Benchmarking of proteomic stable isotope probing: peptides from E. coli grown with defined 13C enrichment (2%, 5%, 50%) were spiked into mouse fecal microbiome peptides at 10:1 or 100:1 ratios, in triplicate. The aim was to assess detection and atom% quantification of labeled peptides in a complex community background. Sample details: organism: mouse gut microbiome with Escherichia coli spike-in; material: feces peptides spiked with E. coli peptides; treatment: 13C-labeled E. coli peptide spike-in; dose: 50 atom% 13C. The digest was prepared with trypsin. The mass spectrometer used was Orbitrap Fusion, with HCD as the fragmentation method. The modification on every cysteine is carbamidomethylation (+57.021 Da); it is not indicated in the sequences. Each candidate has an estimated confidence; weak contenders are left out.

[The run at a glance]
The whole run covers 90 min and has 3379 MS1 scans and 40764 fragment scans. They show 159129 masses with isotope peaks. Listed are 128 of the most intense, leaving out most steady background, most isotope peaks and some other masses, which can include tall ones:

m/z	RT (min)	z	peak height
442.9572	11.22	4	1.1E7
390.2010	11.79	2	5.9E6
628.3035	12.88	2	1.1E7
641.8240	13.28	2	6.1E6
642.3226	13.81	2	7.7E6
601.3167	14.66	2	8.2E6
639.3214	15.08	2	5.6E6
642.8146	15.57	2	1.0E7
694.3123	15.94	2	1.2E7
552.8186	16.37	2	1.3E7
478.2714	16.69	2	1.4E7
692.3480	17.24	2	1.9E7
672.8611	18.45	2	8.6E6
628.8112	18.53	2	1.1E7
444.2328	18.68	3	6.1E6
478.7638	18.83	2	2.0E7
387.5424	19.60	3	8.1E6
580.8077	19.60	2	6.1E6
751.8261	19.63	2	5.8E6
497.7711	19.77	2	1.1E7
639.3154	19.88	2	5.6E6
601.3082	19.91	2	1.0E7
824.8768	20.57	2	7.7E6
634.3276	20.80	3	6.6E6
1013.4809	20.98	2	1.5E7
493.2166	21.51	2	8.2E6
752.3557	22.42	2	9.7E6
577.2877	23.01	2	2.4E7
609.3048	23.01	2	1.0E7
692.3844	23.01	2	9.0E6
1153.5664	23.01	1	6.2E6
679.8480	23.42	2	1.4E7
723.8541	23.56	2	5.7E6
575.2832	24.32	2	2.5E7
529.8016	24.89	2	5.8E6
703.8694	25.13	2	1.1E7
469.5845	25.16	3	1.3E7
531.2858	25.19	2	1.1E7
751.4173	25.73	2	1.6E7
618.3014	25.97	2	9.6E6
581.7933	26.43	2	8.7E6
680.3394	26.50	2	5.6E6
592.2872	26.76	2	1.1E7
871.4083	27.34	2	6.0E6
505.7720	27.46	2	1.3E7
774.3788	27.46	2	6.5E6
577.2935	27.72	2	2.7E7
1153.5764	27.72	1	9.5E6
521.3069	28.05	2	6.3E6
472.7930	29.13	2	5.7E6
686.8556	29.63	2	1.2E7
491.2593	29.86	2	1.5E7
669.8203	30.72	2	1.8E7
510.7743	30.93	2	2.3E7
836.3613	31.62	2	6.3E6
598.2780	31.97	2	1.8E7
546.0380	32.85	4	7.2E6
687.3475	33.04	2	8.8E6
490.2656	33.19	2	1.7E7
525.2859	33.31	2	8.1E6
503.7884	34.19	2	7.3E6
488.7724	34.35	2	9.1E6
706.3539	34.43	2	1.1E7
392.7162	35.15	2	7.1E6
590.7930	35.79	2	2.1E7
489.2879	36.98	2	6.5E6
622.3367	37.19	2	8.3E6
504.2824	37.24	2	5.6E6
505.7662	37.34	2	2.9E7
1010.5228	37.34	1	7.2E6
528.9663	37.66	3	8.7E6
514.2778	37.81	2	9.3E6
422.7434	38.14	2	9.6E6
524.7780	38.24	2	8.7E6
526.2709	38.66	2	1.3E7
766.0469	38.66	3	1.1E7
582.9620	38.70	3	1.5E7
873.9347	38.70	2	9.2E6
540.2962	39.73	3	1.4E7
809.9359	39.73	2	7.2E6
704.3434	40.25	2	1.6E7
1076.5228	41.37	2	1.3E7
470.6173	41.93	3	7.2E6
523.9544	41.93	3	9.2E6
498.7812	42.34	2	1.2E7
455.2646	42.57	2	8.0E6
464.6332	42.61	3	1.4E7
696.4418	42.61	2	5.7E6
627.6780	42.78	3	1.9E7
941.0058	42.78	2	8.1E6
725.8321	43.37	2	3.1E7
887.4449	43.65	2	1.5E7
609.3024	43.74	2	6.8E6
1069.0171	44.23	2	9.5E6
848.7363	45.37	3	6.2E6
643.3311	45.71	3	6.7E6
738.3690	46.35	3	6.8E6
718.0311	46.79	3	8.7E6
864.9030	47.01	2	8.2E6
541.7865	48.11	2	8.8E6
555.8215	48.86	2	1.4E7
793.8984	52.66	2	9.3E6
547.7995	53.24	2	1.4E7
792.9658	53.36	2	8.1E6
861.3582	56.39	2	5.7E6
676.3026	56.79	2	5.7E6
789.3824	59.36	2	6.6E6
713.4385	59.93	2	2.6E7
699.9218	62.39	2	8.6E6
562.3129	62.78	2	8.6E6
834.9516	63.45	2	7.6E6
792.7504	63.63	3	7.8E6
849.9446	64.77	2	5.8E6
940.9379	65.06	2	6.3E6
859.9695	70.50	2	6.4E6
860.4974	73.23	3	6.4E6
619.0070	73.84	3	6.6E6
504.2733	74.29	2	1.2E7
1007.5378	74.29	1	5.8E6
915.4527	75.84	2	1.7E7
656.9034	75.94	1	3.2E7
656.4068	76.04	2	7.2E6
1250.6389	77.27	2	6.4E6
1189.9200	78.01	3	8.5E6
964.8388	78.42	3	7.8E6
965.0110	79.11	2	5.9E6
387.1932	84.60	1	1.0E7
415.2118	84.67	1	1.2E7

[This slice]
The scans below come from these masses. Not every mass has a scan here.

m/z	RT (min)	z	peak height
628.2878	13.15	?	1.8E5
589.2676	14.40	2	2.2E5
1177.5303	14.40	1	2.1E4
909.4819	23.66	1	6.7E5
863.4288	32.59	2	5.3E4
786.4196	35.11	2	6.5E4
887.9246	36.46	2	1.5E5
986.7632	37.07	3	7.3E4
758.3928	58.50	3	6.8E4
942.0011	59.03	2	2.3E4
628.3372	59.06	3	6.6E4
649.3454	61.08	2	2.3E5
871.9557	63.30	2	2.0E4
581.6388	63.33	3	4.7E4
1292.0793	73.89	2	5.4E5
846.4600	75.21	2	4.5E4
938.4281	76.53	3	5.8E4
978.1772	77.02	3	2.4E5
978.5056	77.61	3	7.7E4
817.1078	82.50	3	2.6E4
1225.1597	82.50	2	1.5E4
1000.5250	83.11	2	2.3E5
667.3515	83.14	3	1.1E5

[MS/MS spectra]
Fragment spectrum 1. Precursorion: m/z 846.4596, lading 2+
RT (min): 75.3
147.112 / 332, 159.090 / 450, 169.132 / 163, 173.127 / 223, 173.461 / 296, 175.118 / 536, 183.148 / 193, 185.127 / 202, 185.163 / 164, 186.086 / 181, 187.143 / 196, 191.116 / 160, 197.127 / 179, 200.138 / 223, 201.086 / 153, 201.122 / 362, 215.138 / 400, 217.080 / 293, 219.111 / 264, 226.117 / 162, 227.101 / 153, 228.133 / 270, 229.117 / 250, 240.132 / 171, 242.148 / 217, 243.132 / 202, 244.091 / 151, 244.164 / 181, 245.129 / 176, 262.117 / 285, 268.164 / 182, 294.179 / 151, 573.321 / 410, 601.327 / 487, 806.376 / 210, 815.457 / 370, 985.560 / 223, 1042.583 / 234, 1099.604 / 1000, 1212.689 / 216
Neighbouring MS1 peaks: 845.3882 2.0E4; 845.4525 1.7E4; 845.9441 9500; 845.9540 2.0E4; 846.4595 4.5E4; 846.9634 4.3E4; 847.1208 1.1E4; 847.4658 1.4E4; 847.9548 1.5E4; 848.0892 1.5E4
Peptide matches:
  FAFNLGGGITLPISER, probability 85%
  FAFNLGGGITLPLSER, probability 10%
Mass alone cannot separate the I and L versions.
Peak identities, taking the likeliest candidate:
y1+ 175.118
a2+ 191.116
b2+ 219.111
internal-LGG 228.133
y5+ 601.327
y7+ 815.457
y9+ 985.560
y10+ 1042.583
y11+ 1099.604
y12+ 1212.689

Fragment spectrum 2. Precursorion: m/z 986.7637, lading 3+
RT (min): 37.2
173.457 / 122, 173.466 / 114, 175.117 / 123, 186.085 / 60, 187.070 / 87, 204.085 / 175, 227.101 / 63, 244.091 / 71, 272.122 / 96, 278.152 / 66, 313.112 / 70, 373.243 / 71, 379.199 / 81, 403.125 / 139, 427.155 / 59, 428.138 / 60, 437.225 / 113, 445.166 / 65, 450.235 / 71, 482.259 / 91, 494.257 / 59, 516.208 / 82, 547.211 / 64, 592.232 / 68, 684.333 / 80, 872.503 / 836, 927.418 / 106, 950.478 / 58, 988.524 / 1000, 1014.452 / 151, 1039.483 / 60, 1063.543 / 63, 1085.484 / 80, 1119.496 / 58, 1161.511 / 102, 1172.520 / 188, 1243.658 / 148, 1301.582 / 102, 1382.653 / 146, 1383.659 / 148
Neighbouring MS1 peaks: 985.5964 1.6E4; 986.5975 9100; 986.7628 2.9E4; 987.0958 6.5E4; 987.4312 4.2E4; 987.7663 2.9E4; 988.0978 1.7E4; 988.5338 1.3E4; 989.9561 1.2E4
Peptide matches:
  ADGSNFEGQCSTHGQPLSASGADYAATMK, probability 99%
Peak identities:
b2+ 187.070
b3+ 244.091
y2+ 278.152
b4-H2O+ 313.112
y3+ 379.199
b5-H2O+ 427.155
b5-NH3+ 428.138
b5+ 445.166
y4+ 450.235
b6+ 592.232
y6+ 684.333
y9+ 927.418
y10+ 1014.452
y11+ 1085.484
y22++ 1119.496
y12+ 1172.520
y14+ 1382.653
y14+ M+1 1383.659

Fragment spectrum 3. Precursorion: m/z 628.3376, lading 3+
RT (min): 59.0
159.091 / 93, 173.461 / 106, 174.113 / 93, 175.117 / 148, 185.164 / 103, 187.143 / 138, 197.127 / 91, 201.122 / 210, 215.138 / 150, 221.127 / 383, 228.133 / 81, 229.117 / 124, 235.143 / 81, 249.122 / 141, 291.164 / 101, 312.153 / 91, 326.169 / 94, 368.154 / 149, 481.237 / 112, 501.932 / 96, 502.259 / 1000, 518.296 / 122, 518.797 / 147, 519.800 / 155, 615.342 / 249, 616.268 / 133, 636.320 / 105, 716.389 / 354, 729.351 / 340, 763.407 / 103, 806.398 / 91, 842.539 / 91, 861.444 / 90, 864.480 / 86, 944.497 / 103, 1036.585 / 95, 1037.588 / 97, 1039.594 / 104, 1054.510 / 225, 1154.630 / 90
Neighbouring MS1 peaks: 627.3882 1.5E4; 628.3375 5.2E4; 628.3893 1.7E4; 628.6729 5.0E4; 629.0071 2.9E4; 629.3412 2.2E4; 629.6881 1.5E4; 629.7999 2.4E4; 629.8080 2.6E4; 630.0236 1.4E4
Peptide matches:
  TFTEHIPLDITLPNSGK, probability 99%
Peak identities:
internal-IT-CO 187.143
internal-IT-H2O 197.127
internal-LD-CO 201.122
internal-IT 215.138
a2+ 221.127
internal-LD 229.117
b2+ 249.122
y3+ 291.164
internal-PLD 326.169
internal-TEH 368.154
internal-TEHI 481.237
y5+ 502.259
y6+ 615.342
b5+ 616.268
y7+ 716.389
b6+ 729.351
y9+ 944.497
b9+ 1054.510
y11+ 1154.630

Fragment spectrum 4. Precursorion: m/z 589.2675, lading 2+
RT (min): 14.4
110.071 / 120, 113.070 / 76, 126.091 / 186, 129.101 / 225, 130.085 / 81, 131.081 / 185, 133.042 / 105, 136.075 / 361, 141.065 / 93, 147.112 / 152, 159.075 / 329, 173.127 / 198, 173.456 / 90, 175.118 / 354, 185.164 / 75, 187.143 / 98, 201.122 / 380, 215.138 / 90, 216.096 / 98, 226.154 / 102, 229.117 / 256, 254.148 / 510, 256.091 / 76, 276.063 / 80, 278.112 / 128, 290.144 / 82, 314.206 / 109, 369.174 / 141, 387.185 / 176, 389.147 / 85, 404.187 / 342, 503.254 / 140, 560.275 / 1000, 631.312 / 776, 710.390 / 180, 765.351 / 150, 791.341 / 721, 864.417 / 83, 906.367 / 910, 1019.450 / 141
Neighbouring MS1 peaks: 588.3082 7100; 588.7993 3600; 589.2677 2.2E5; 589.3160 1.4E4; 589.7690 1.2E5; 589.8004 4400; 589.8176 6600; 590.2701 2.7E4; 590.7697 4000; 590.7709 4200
Peptide matches:
  GTLDCAGVNDR, probability 99%
Peak identities:
a2+ 131.081
imm(C(cam)) 133.042
b2-H2O+ 141.065
b2+ 159.075
y1+ 175.118
internal-TL-CO 187.143
internal-LD-CO 201.122
internal-TL 215.138
internal-LD 229.117
b3-H2O+ 254.148
internal-DC 276.063
y2+ 290.144
b4-H2O+ 369.174
b4+ 387.185
internal-LDC 389.147
y3+ 404.187
y4+ 503.254
y5+ 560.275
y6+ 631.312
y7+ 791.341
y8+ 906.367
y9+ 1019.450

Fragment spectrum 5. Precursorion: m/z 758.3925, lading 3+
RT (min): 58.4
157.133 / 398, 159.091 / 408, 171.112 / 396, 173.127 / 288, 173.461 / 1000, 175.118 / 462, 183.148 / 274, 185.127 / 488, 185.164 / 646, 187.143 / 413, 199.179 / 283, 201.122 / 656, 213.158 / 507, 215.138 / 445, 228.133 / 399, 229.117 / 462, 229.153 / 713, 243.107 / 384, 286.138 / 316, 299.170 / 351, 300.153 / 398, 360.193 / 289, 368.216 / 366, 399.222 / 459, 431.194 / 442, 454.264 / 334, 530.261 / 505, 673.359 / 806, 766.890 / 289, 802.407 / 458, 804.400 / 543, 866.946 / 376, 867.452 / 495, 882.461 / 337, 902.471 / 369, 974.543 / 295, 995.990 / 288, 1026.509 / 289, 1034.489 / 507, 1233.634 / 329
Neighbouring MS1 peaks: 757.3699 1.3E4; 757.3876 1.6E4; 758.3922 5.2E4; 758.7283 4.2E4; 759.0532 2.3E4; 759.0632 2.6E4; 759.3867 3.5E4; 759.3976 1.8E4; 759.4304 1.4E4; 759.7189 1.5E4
Peptide matches:
  LGQNQSITQEEADALEAISKK, probability 90%
Peak identities:
b2+ 171.112
b3+ 299.170
y14++ 766.890
y16++ 866.946
y16++ M+1 867.452
y9+ 974.543

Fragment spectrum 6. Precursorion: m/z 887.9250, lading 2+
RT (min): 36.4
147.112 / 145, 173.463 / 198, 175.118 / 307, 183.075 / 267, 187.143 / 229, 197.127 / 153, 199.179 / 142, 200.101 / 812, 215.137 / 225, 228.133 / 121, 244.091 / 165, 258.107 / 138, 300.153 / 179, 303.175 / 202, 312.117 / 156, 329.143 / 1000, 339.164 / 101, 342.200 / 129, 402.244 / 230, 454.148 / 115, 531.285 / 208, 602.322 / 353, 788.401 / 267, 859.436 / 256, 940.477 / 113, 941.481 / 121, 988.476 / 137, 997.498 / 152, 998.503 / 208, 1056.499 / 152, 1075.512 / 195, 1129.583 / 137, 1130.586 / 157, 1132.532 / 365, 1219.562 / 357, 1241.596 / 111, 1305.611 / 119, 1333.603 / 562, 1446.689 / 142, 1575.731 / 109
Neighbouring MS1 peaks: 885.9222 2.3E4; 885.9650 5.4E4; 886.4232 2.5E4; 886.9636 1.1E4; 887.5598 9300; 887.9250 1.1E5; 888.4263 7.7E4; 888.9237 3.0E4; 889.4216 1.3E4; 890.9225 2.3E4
Peptide matches:
  AQEINSGSEAWAEVQR, probability 99%
Peak identities:
y1+ 175.118
b2-NH3+ 183.075
b2+ 200.101
internal-IN 228.133
internal-QE 258.107
internal-AEV 300.153
y2+ 303.175
b3-NH3+ 312.117
b3+ 329.143
y3+ 402.244
y4+ 531.285
y5+ 602.322
y6+ 788.401
y7+ 859.436
y8+ 988.476
y9+ 1075.512
y10+ 1132.532
y11+ 1219.562
y12+ 1333.603
y13+ 1446.689
y14+ 1575.731

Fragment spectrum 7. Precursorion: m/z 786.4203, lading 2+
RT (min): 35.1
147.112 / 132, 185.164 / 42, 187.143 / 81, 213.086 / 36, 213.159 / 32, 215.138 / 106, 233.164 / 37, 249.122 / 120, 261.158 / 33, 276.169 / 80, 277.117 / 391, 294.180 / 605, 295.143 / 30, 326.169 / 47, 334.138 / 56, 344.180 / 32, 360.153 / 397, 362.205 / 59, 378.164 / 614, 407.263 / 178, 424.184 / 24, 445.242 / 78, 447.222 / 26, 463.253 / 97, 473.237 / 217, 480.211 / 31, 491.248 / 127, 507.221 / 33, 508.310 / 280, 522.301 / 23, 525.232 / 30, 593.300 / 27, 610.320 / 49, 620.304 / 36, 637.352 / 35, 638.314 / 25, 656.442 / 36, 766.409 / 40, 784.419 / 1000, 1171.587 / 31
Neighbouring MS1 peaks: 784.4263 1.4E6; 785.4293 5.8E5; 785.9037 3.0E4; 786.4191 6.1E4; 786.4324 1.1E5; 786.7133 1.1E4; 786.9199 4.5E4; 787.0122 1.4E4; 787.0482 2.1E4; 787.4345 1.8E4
Peptide matches:
  IVSTPITIEANNDGK, probability 50%
  AGSRFHQLLANTEK, probability 10%
More than one sequence is compatible with the scan.
Peak identities, taking the likeliest candidate:
y1+ 147.112
a2+ 185.164
b2+ 213.159
y11+ 1171.587

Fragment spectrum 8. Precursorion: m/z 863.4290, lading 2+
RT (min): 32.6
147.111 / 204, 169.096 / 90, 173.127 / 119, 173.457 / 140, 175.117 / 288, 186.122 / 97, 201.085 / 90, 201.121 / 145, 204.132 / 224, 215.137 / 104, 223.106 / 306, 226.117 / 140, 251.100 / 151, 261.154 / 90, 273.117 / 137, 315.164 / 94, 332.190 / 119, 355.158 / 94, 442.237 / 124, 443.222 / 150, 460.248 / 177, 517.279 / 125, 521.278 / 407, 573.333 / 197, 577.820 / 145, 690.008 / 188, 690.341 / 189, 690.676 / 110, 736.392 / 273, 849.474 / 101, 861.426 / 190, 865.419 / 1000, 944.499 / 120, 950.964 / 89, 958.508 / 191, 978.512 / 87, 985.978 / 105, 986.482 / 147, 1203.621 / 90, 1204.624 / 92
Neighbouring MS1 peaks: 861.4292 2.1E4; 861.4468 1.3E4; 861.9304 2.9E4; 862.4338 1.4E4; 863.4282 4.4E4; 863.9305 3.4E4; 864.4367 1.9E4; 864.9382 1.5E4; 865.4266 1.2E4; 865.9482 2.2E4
Peptide matches:
  SYTNGPQEIYIQQGK, probability 99%
Peak identities:
y1+ 147.111
y2-H2O+ 186.122
y2+ 204.132
a2+ 223.106
b2+ 251.100
internal-TNG 273.117
y3-NH3+ 315.164
y3+ 332.190
internal-PQE 355.158
y4-H2O+ 442.237
y4-NH3+ 443.222
y4+ 460.248
y5+ 573.333
y6+ 736.392
y7+ 849.474
y8+ 978.512
y10+ 1203.621
y10+ M+1 1204.624

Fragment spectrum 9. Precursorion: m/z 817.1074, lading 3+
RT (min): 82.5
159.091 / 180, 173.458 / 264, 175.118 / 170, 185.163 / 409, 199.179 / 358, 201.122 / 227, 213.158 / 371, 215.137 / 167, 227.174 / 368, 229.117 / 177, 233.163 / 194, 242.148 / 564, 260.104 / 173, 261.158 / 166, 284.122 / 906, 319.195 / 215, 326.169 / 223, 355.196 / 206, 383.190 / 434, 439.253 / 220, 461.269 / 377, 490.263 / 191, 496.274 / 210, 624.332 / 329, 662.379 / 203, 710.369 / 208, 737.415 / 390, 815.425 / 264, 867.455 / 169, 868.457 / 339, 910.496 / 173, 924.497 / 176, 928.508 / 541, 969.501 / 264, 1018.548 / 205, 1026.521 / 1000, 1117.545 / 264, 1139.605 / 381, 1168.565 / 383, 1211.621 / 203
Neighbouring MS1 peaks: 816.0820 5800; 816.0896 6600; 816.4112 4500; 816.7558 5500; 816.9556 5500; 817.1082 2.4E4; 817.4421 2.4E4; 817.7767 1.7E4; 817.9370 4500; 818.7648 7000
Peptide matches:
  IQFTPDLLPADVIGTMIYSVQK, probability 99%
Peak identities:
internal-VI-CO 185.163
internal-LL-CO 199.179
internal-DL-CO 201.122
internal-VI 213.158
internal-LL 227.174
internal-DL 229.117
b2+ 242.148
internal-PAD 284.122
internal-PDL 326.169
internal-PADV 383.190
internal-PDLL 439.253
y4+ 461.269
b4+ 490.263
internal-PADVI 496.274
y5+ 624.332
y6+ 737.415
b7+ 815.425
y7+ 868.457
b8-H2O+ 910.496
b8+ 928.508
y8+ 969.501
y9+ 1026.521
y10+ 1139.605
b11+ 1211.621

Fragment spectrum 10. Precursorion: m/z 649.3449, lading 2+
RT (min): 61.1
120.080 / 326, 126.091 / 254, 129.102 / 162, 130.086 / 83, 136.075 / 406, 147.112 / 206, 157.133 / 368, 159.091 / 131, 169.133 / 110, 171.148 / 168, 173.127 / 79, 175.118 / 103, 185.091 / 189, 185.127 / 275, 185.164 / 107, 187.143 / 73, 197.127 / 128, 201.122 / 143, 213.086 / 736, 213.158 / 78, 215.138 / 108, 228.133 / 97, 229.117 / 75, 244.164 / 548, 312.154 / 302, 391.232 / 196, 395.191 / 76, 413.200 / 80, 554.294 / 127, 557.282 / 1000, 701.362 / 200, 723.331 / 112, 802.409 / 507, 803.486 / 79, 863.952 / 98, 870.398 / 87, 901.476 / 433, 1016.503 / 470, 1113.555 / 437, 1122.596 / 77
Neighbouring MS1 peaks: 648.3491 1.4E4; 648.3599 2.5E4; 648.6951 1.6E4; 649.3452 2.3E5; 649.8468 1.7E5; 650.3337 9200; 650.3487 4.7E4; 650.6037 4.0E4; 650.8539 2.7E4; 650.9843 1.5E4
Peptide matches:
  IAPDVTFYFPK, probability 99%
Peak identities:
imm(F) 120.080
y1-H2O+ 129.102
y1-NH3+ 130.086
imm(Y) 136.075
y1+ 147.112
a2+ 157.133
internal-VT-CO 173.127
internal-PD-CO 185.091
b2+ 185.127
internal-VT 201.122
internal-PD 213.086
y2+ 244.164
internal-PDV 312.154
y3+ 391.232
internal-PDVT 413.200
y4+ 554.294
y9++ 557.282
y5+ 701.362
internal-PDVTFY 723.331
y6+ 802.409
y7+ 901.476
y8+ 1016.503
y9+ 1113.555

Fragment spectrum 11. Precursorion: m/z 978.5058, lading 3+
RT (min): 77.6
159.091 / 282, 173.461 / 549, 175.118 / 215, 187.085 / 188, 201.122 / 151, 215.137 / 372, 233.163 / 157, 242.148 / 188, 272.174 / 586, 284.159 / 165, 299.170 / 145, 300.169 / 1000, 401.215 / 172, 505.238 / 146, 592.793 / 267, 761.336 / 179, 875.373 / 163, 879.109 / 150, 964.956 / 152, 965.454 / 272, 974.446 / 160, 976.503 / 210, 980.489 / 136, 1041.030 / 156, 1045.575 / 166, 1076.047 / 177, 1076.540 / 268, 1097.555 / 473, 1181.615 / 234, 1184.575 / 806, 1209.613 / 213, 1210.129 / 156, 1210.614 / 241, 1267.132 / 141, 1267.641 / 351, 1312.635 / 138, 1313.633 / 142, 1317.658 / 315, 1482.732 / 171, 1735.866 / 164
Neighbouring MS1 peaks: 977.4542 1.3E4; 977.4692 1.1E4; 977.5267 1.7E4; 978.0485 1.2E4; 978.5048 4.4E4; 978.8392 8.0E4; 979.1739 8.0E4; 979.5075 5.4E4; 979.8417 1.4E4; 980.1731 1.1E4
Peptide matches:
  LWTNGPIAEVLQQ[+0.9840]GLQPIVNHTTCSR, probability 45%
  LWTNGPIAEVLQ[+0.9840]QGLQPIVNHTTCSR, probability 45%
  LWTN[+0.9840]GPIAEVLQQGLQPIVNHTTCSR, probability 5%
Same sequence; the site is what is uncertain.
Peak identities, taking the likeliest candidate:
imm(W) 159.091
y1+ 175.118
internal-LQ 242.148
a2+ 272.174
internal-GLQ 299.170
b2+ 300.169
b3+ 401.215
y10++ 592.793
y6+ 761.336
y7+ 875.373
b9-NH3+ 965.454
y8+ 974.446
y17++ 976.503
y18++ 1041.030
y19++ 1076.540
y21++ 1181.615
y10+ 1184.575
y22++ 1210.129
y23++ 1267.132
y23++ M+1 1267.641
y11+ 1312.635
y11+ M+1 1313.633
y24++ 1317.658
y13+ 1482.732

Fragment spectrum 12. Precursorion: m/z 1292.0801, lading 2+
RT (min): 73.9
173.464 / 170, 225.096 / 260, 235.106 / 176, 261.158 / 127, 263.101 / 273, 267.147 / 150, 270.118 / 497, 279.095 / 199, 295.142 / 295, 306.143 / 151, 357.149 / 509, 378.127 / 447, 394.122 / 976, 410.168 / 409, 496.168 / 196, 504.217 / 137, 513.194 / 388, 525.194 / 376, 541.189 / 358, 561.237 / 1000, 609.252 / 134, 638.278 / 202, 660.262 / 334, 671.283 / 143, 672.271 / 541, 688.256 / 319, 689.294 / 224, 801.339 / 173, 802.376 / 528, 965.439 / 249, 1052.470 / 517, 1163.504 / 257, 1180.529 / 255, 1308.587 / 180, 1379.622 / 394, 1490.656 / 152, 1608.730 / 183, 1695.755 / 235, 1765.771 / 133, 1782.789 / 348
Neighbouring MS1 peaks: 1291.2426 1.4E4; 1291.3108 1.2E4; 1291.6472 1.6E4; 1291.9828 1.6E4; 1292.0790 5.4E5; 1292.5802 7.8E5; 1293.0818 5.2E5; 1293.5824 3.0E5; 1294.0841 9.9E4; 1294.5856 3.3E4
Peptide matches:
  YDDFFLSSTQAQQSYLQGFSHN, probability 99%
Peak identities:
internal-SH 225.096
internal-FS 235.106
internal-FL 261.158
internal-DF 263.101
internal-FF-CO 267.147
y2+ 270.118
b2+ 279.095
internal-FF 295.142
y3+ 357.149
internal-DDF 378.127
b3+ 394.122
internal-DFF 410.168
y4+ 504.217
a4+ 513.194
internal-DDFF 525.194
b4+ 541.189
y5+ 561.237
a5+ 660.262
y6-H2O+ 671.283
y6-NH3+ 672.271
b5+ 688.256
y6+ 689.294
b6+ 801.339
y7+ 802.376
y8+ 965.439
y9+ 1052.470
y10-NH3+ 1163.504
y10+ 1180.529
y11+ 1308.587
y12+ 1379.622
y13-NH3+ 1490.656
y14+ 1608.730
y15+ 1695.755
y16-NH3+ 1765.771
y16+ 1782.789

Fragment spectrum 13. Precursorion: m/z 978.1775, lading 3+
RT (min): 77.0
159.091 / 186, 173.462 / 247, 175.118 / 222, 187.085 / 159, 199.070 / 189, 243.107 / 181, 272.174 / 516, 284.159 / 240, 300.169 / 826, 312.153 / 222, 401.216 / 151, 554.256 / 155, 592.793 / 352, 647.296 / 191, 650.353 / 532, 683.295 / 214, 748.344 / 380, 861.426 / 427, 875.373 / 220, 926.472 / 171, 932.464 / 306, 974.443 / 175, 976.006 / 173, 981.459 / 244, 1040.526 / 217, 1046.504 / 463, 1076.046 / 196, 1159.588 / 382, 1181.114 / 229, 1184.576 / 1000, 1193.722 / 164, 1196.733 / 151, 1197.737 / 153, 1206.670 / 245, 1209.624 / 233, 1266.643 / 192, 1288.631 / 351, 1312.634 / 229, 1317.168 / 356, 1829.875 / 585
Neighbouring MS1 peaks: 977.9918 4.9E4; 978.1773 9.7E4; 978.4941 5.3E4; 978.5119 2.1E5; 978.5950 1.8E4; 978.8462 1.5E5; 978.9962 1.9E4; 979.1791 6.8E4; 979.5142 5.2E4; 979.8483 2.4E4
Peptide matches:
  LWTNGPIAEVLQQGLQPIVNHTTCSR, probability 99%
Peak identities:
imm(W) 159.091
y1+ 175.118
a2+ 272.174
b2+ 300.169
b3+ 401.216
y10++ 592.793
y7+ 875.373
y16++ 926.472
y8+ 974.443
y17++ 976.006
y18++ 1040.526
y19++ 1076.046
y21++ 1181.114
y10+ 1184.576
y22++ 1209.624
y23++ 1266.643
y11+ 1312.634
y24++ 1317.168

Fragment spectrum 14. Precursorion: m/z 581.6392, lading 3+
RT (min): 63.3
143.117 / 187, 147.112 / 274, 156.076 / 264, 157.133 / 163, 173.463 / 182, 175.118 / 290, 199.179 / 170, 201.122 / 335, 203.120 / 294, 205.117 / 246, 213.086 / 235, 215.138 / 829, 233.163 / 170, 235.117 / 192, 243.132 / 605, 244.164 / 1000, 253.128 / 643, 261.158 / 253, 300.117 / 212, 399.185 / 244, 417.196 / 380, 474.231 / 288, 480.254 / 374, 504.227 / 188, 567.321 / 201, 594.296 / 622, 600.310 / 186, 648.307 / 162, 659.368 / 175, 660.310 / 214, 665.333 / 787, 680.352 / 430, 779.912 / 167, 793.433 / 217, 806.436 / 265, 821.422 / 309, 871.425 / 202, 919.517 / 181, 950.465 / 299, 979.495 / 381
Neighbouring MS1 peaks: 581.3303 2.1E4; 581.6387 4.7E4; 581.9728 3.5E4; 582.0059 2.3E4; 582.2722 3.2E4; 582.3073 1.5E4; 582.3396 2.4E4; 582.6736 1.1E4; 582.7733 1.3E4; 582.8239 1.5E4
Peptide matches:
  ALLHNMIEGVANGFTR, probability 99%
Peak identities:
a2+ 157.133
y1+ 175.118
y4+ 480.254
y5+ 594.296
y6-NH3+ 648.307
y6+ 665.333
b6+ 680.352
b7+ 793.433
y8+ 821.422
y9+ 950.465
b9+ 979.495

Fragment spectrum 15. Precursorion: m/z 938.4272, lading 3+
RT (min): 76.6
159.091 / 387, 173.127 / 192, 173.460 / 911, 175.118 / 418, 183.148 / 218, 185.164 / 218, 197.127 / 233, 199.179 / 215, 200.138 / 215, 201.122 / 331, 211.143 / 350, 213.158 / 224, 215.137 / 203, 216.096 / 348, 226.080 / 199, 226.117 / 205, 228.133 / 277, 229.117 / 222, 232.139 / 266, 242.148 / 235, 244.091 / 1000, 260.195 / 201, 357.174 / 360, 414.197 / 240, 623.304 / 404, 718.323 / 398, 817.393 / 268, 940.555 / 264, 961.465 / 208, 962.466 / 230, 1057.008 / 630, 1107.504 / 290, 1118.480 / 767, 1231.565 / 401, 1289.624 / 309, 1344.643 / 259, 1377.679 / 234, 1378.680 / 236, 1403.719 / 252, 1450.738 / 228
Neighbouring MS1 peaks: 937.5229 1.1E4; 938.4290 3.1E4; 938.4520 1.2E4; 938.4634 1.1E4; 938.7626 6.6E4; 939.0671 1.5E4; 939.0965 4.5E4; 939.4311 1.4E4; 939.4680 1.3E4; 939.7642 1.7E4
Peptide matches:
  NELGWCDVAYNFLIGEDGHVYEGR, probability 90%
Peak identities:
imm(W) 159.091
y1+ 175.118
a2+ 216.096
b2-H2O+ 226.080
y2+ 232.139
b2+ 244.091
b3+ 357.174
b4+ 414.197
y5+ 623.304
y7+ 817.393
y19++ 1107.504
y10+ 1118.480
y11+ 1231.565
y12+ 1344.643

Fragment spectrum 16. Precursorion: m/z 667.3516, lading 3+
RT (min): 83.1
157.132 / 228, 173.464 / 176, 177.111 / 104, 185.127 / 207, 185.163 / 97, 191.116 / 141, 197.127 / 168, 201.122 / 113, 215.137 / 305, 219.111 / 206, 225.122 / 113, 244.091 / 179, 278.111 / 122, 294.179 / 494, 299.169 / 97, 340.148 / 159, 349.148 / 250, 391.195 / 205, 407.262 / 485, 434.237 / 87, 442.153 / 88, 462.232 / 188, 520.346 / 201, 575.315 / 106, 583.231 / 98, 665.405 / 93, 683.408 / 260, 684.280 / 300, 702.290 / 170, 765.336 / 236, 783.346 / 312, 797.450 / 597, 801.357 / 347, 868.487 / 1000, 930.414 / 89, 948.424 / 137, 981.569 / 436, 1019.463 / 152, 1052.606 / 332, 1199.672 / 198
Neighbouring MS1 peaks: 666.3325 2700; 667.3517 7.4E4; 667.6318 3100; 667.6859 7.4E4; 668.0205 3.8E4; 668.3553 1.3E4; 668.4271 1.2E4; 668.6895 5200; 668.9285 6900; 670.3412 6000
Peptide matches:
  ELDQDTVFALANYILFK, probability 99%
Peak identities:
internal-AL-CO 157.132
internal-AL 185.127
internal-FA-CO 191.116
internal-TV 201.122
a2+ 215.137
internal-FA 219.111
b2-H2O+ 225.122
internal-DQ 244.091
internal-NY 278.111
y2+ 294.179
internal-LAN 299.169
b3-H2O+ 340.148
internal-ANY 349.148
internal-NYI 391.195
y3+ 407.262
internal-LANY 462.232
y4+ 520.346
b5-H2O+ 583.231
y5+ 683.408
b6-H2O+ 684.280
b6+ 702.290
b7-H2O+ 783.346
y6+ 797.450
b7+ 801.357
y7+ 868.487
b8-H2O+ 930.414
b8+ 948.424
y8+ 981.569
b9+ 1019.463
y9+ 1052.606
y10+ 1199.672

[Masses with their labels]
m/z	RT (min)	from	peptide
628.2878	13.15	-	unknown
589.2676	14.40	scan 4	GTLDCAGVNDR
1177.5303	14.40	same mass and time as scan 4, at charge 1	GTLDCAGVNDR
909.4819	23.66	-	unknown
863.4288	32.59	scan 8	SYTNGPQEIYIQQGK
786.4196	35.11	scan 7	IVSTPITIEANNDGK (uncertain)
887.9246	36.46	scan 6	AQEINSGSEAWAEVQR
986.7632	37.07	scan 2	ADGSNFEGQCSTHGQPLSASGADYAATMK
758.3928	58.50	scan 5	LGQNQSITQEEADALEAISKK
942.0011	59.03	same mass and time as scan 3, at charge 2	TFTEHIPLDITLPNSGK
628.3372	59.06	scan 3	TFTEHIPLDITLPNSGK
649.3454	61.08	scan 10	IAPDVTFYFPK
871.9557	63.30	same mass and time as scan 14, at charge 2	ALLHNMIEGVANGFTR
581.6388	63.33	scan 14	ALLHNMIEGVANGFTR
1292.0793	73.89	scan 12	YDDFFLSSTQAQQSYLQGFSHN
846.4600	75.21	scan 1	FAFNLGGGITLPISER
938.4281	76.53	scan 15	NELGWCDVAYNFLIGEDGHVYEGR
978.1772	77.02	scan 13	LWTNGPIAEVLQQGLQPIVNHTTCSR
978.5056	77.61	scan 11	LWTNGPIAEVLQQ[+0.9840]GLQPIVNHTTCSR (site uncertain)
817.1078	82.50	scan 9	IQFTPDLLPADVIGTMIYSVQK
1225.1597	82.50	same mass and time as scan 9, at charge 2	IQFTPDLLPADVIGTMIYSVQK
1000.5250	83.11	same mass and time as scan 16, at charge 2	ELDQDTVFALANYILFK
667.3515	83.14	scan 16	ELDQDTVFALANYILFK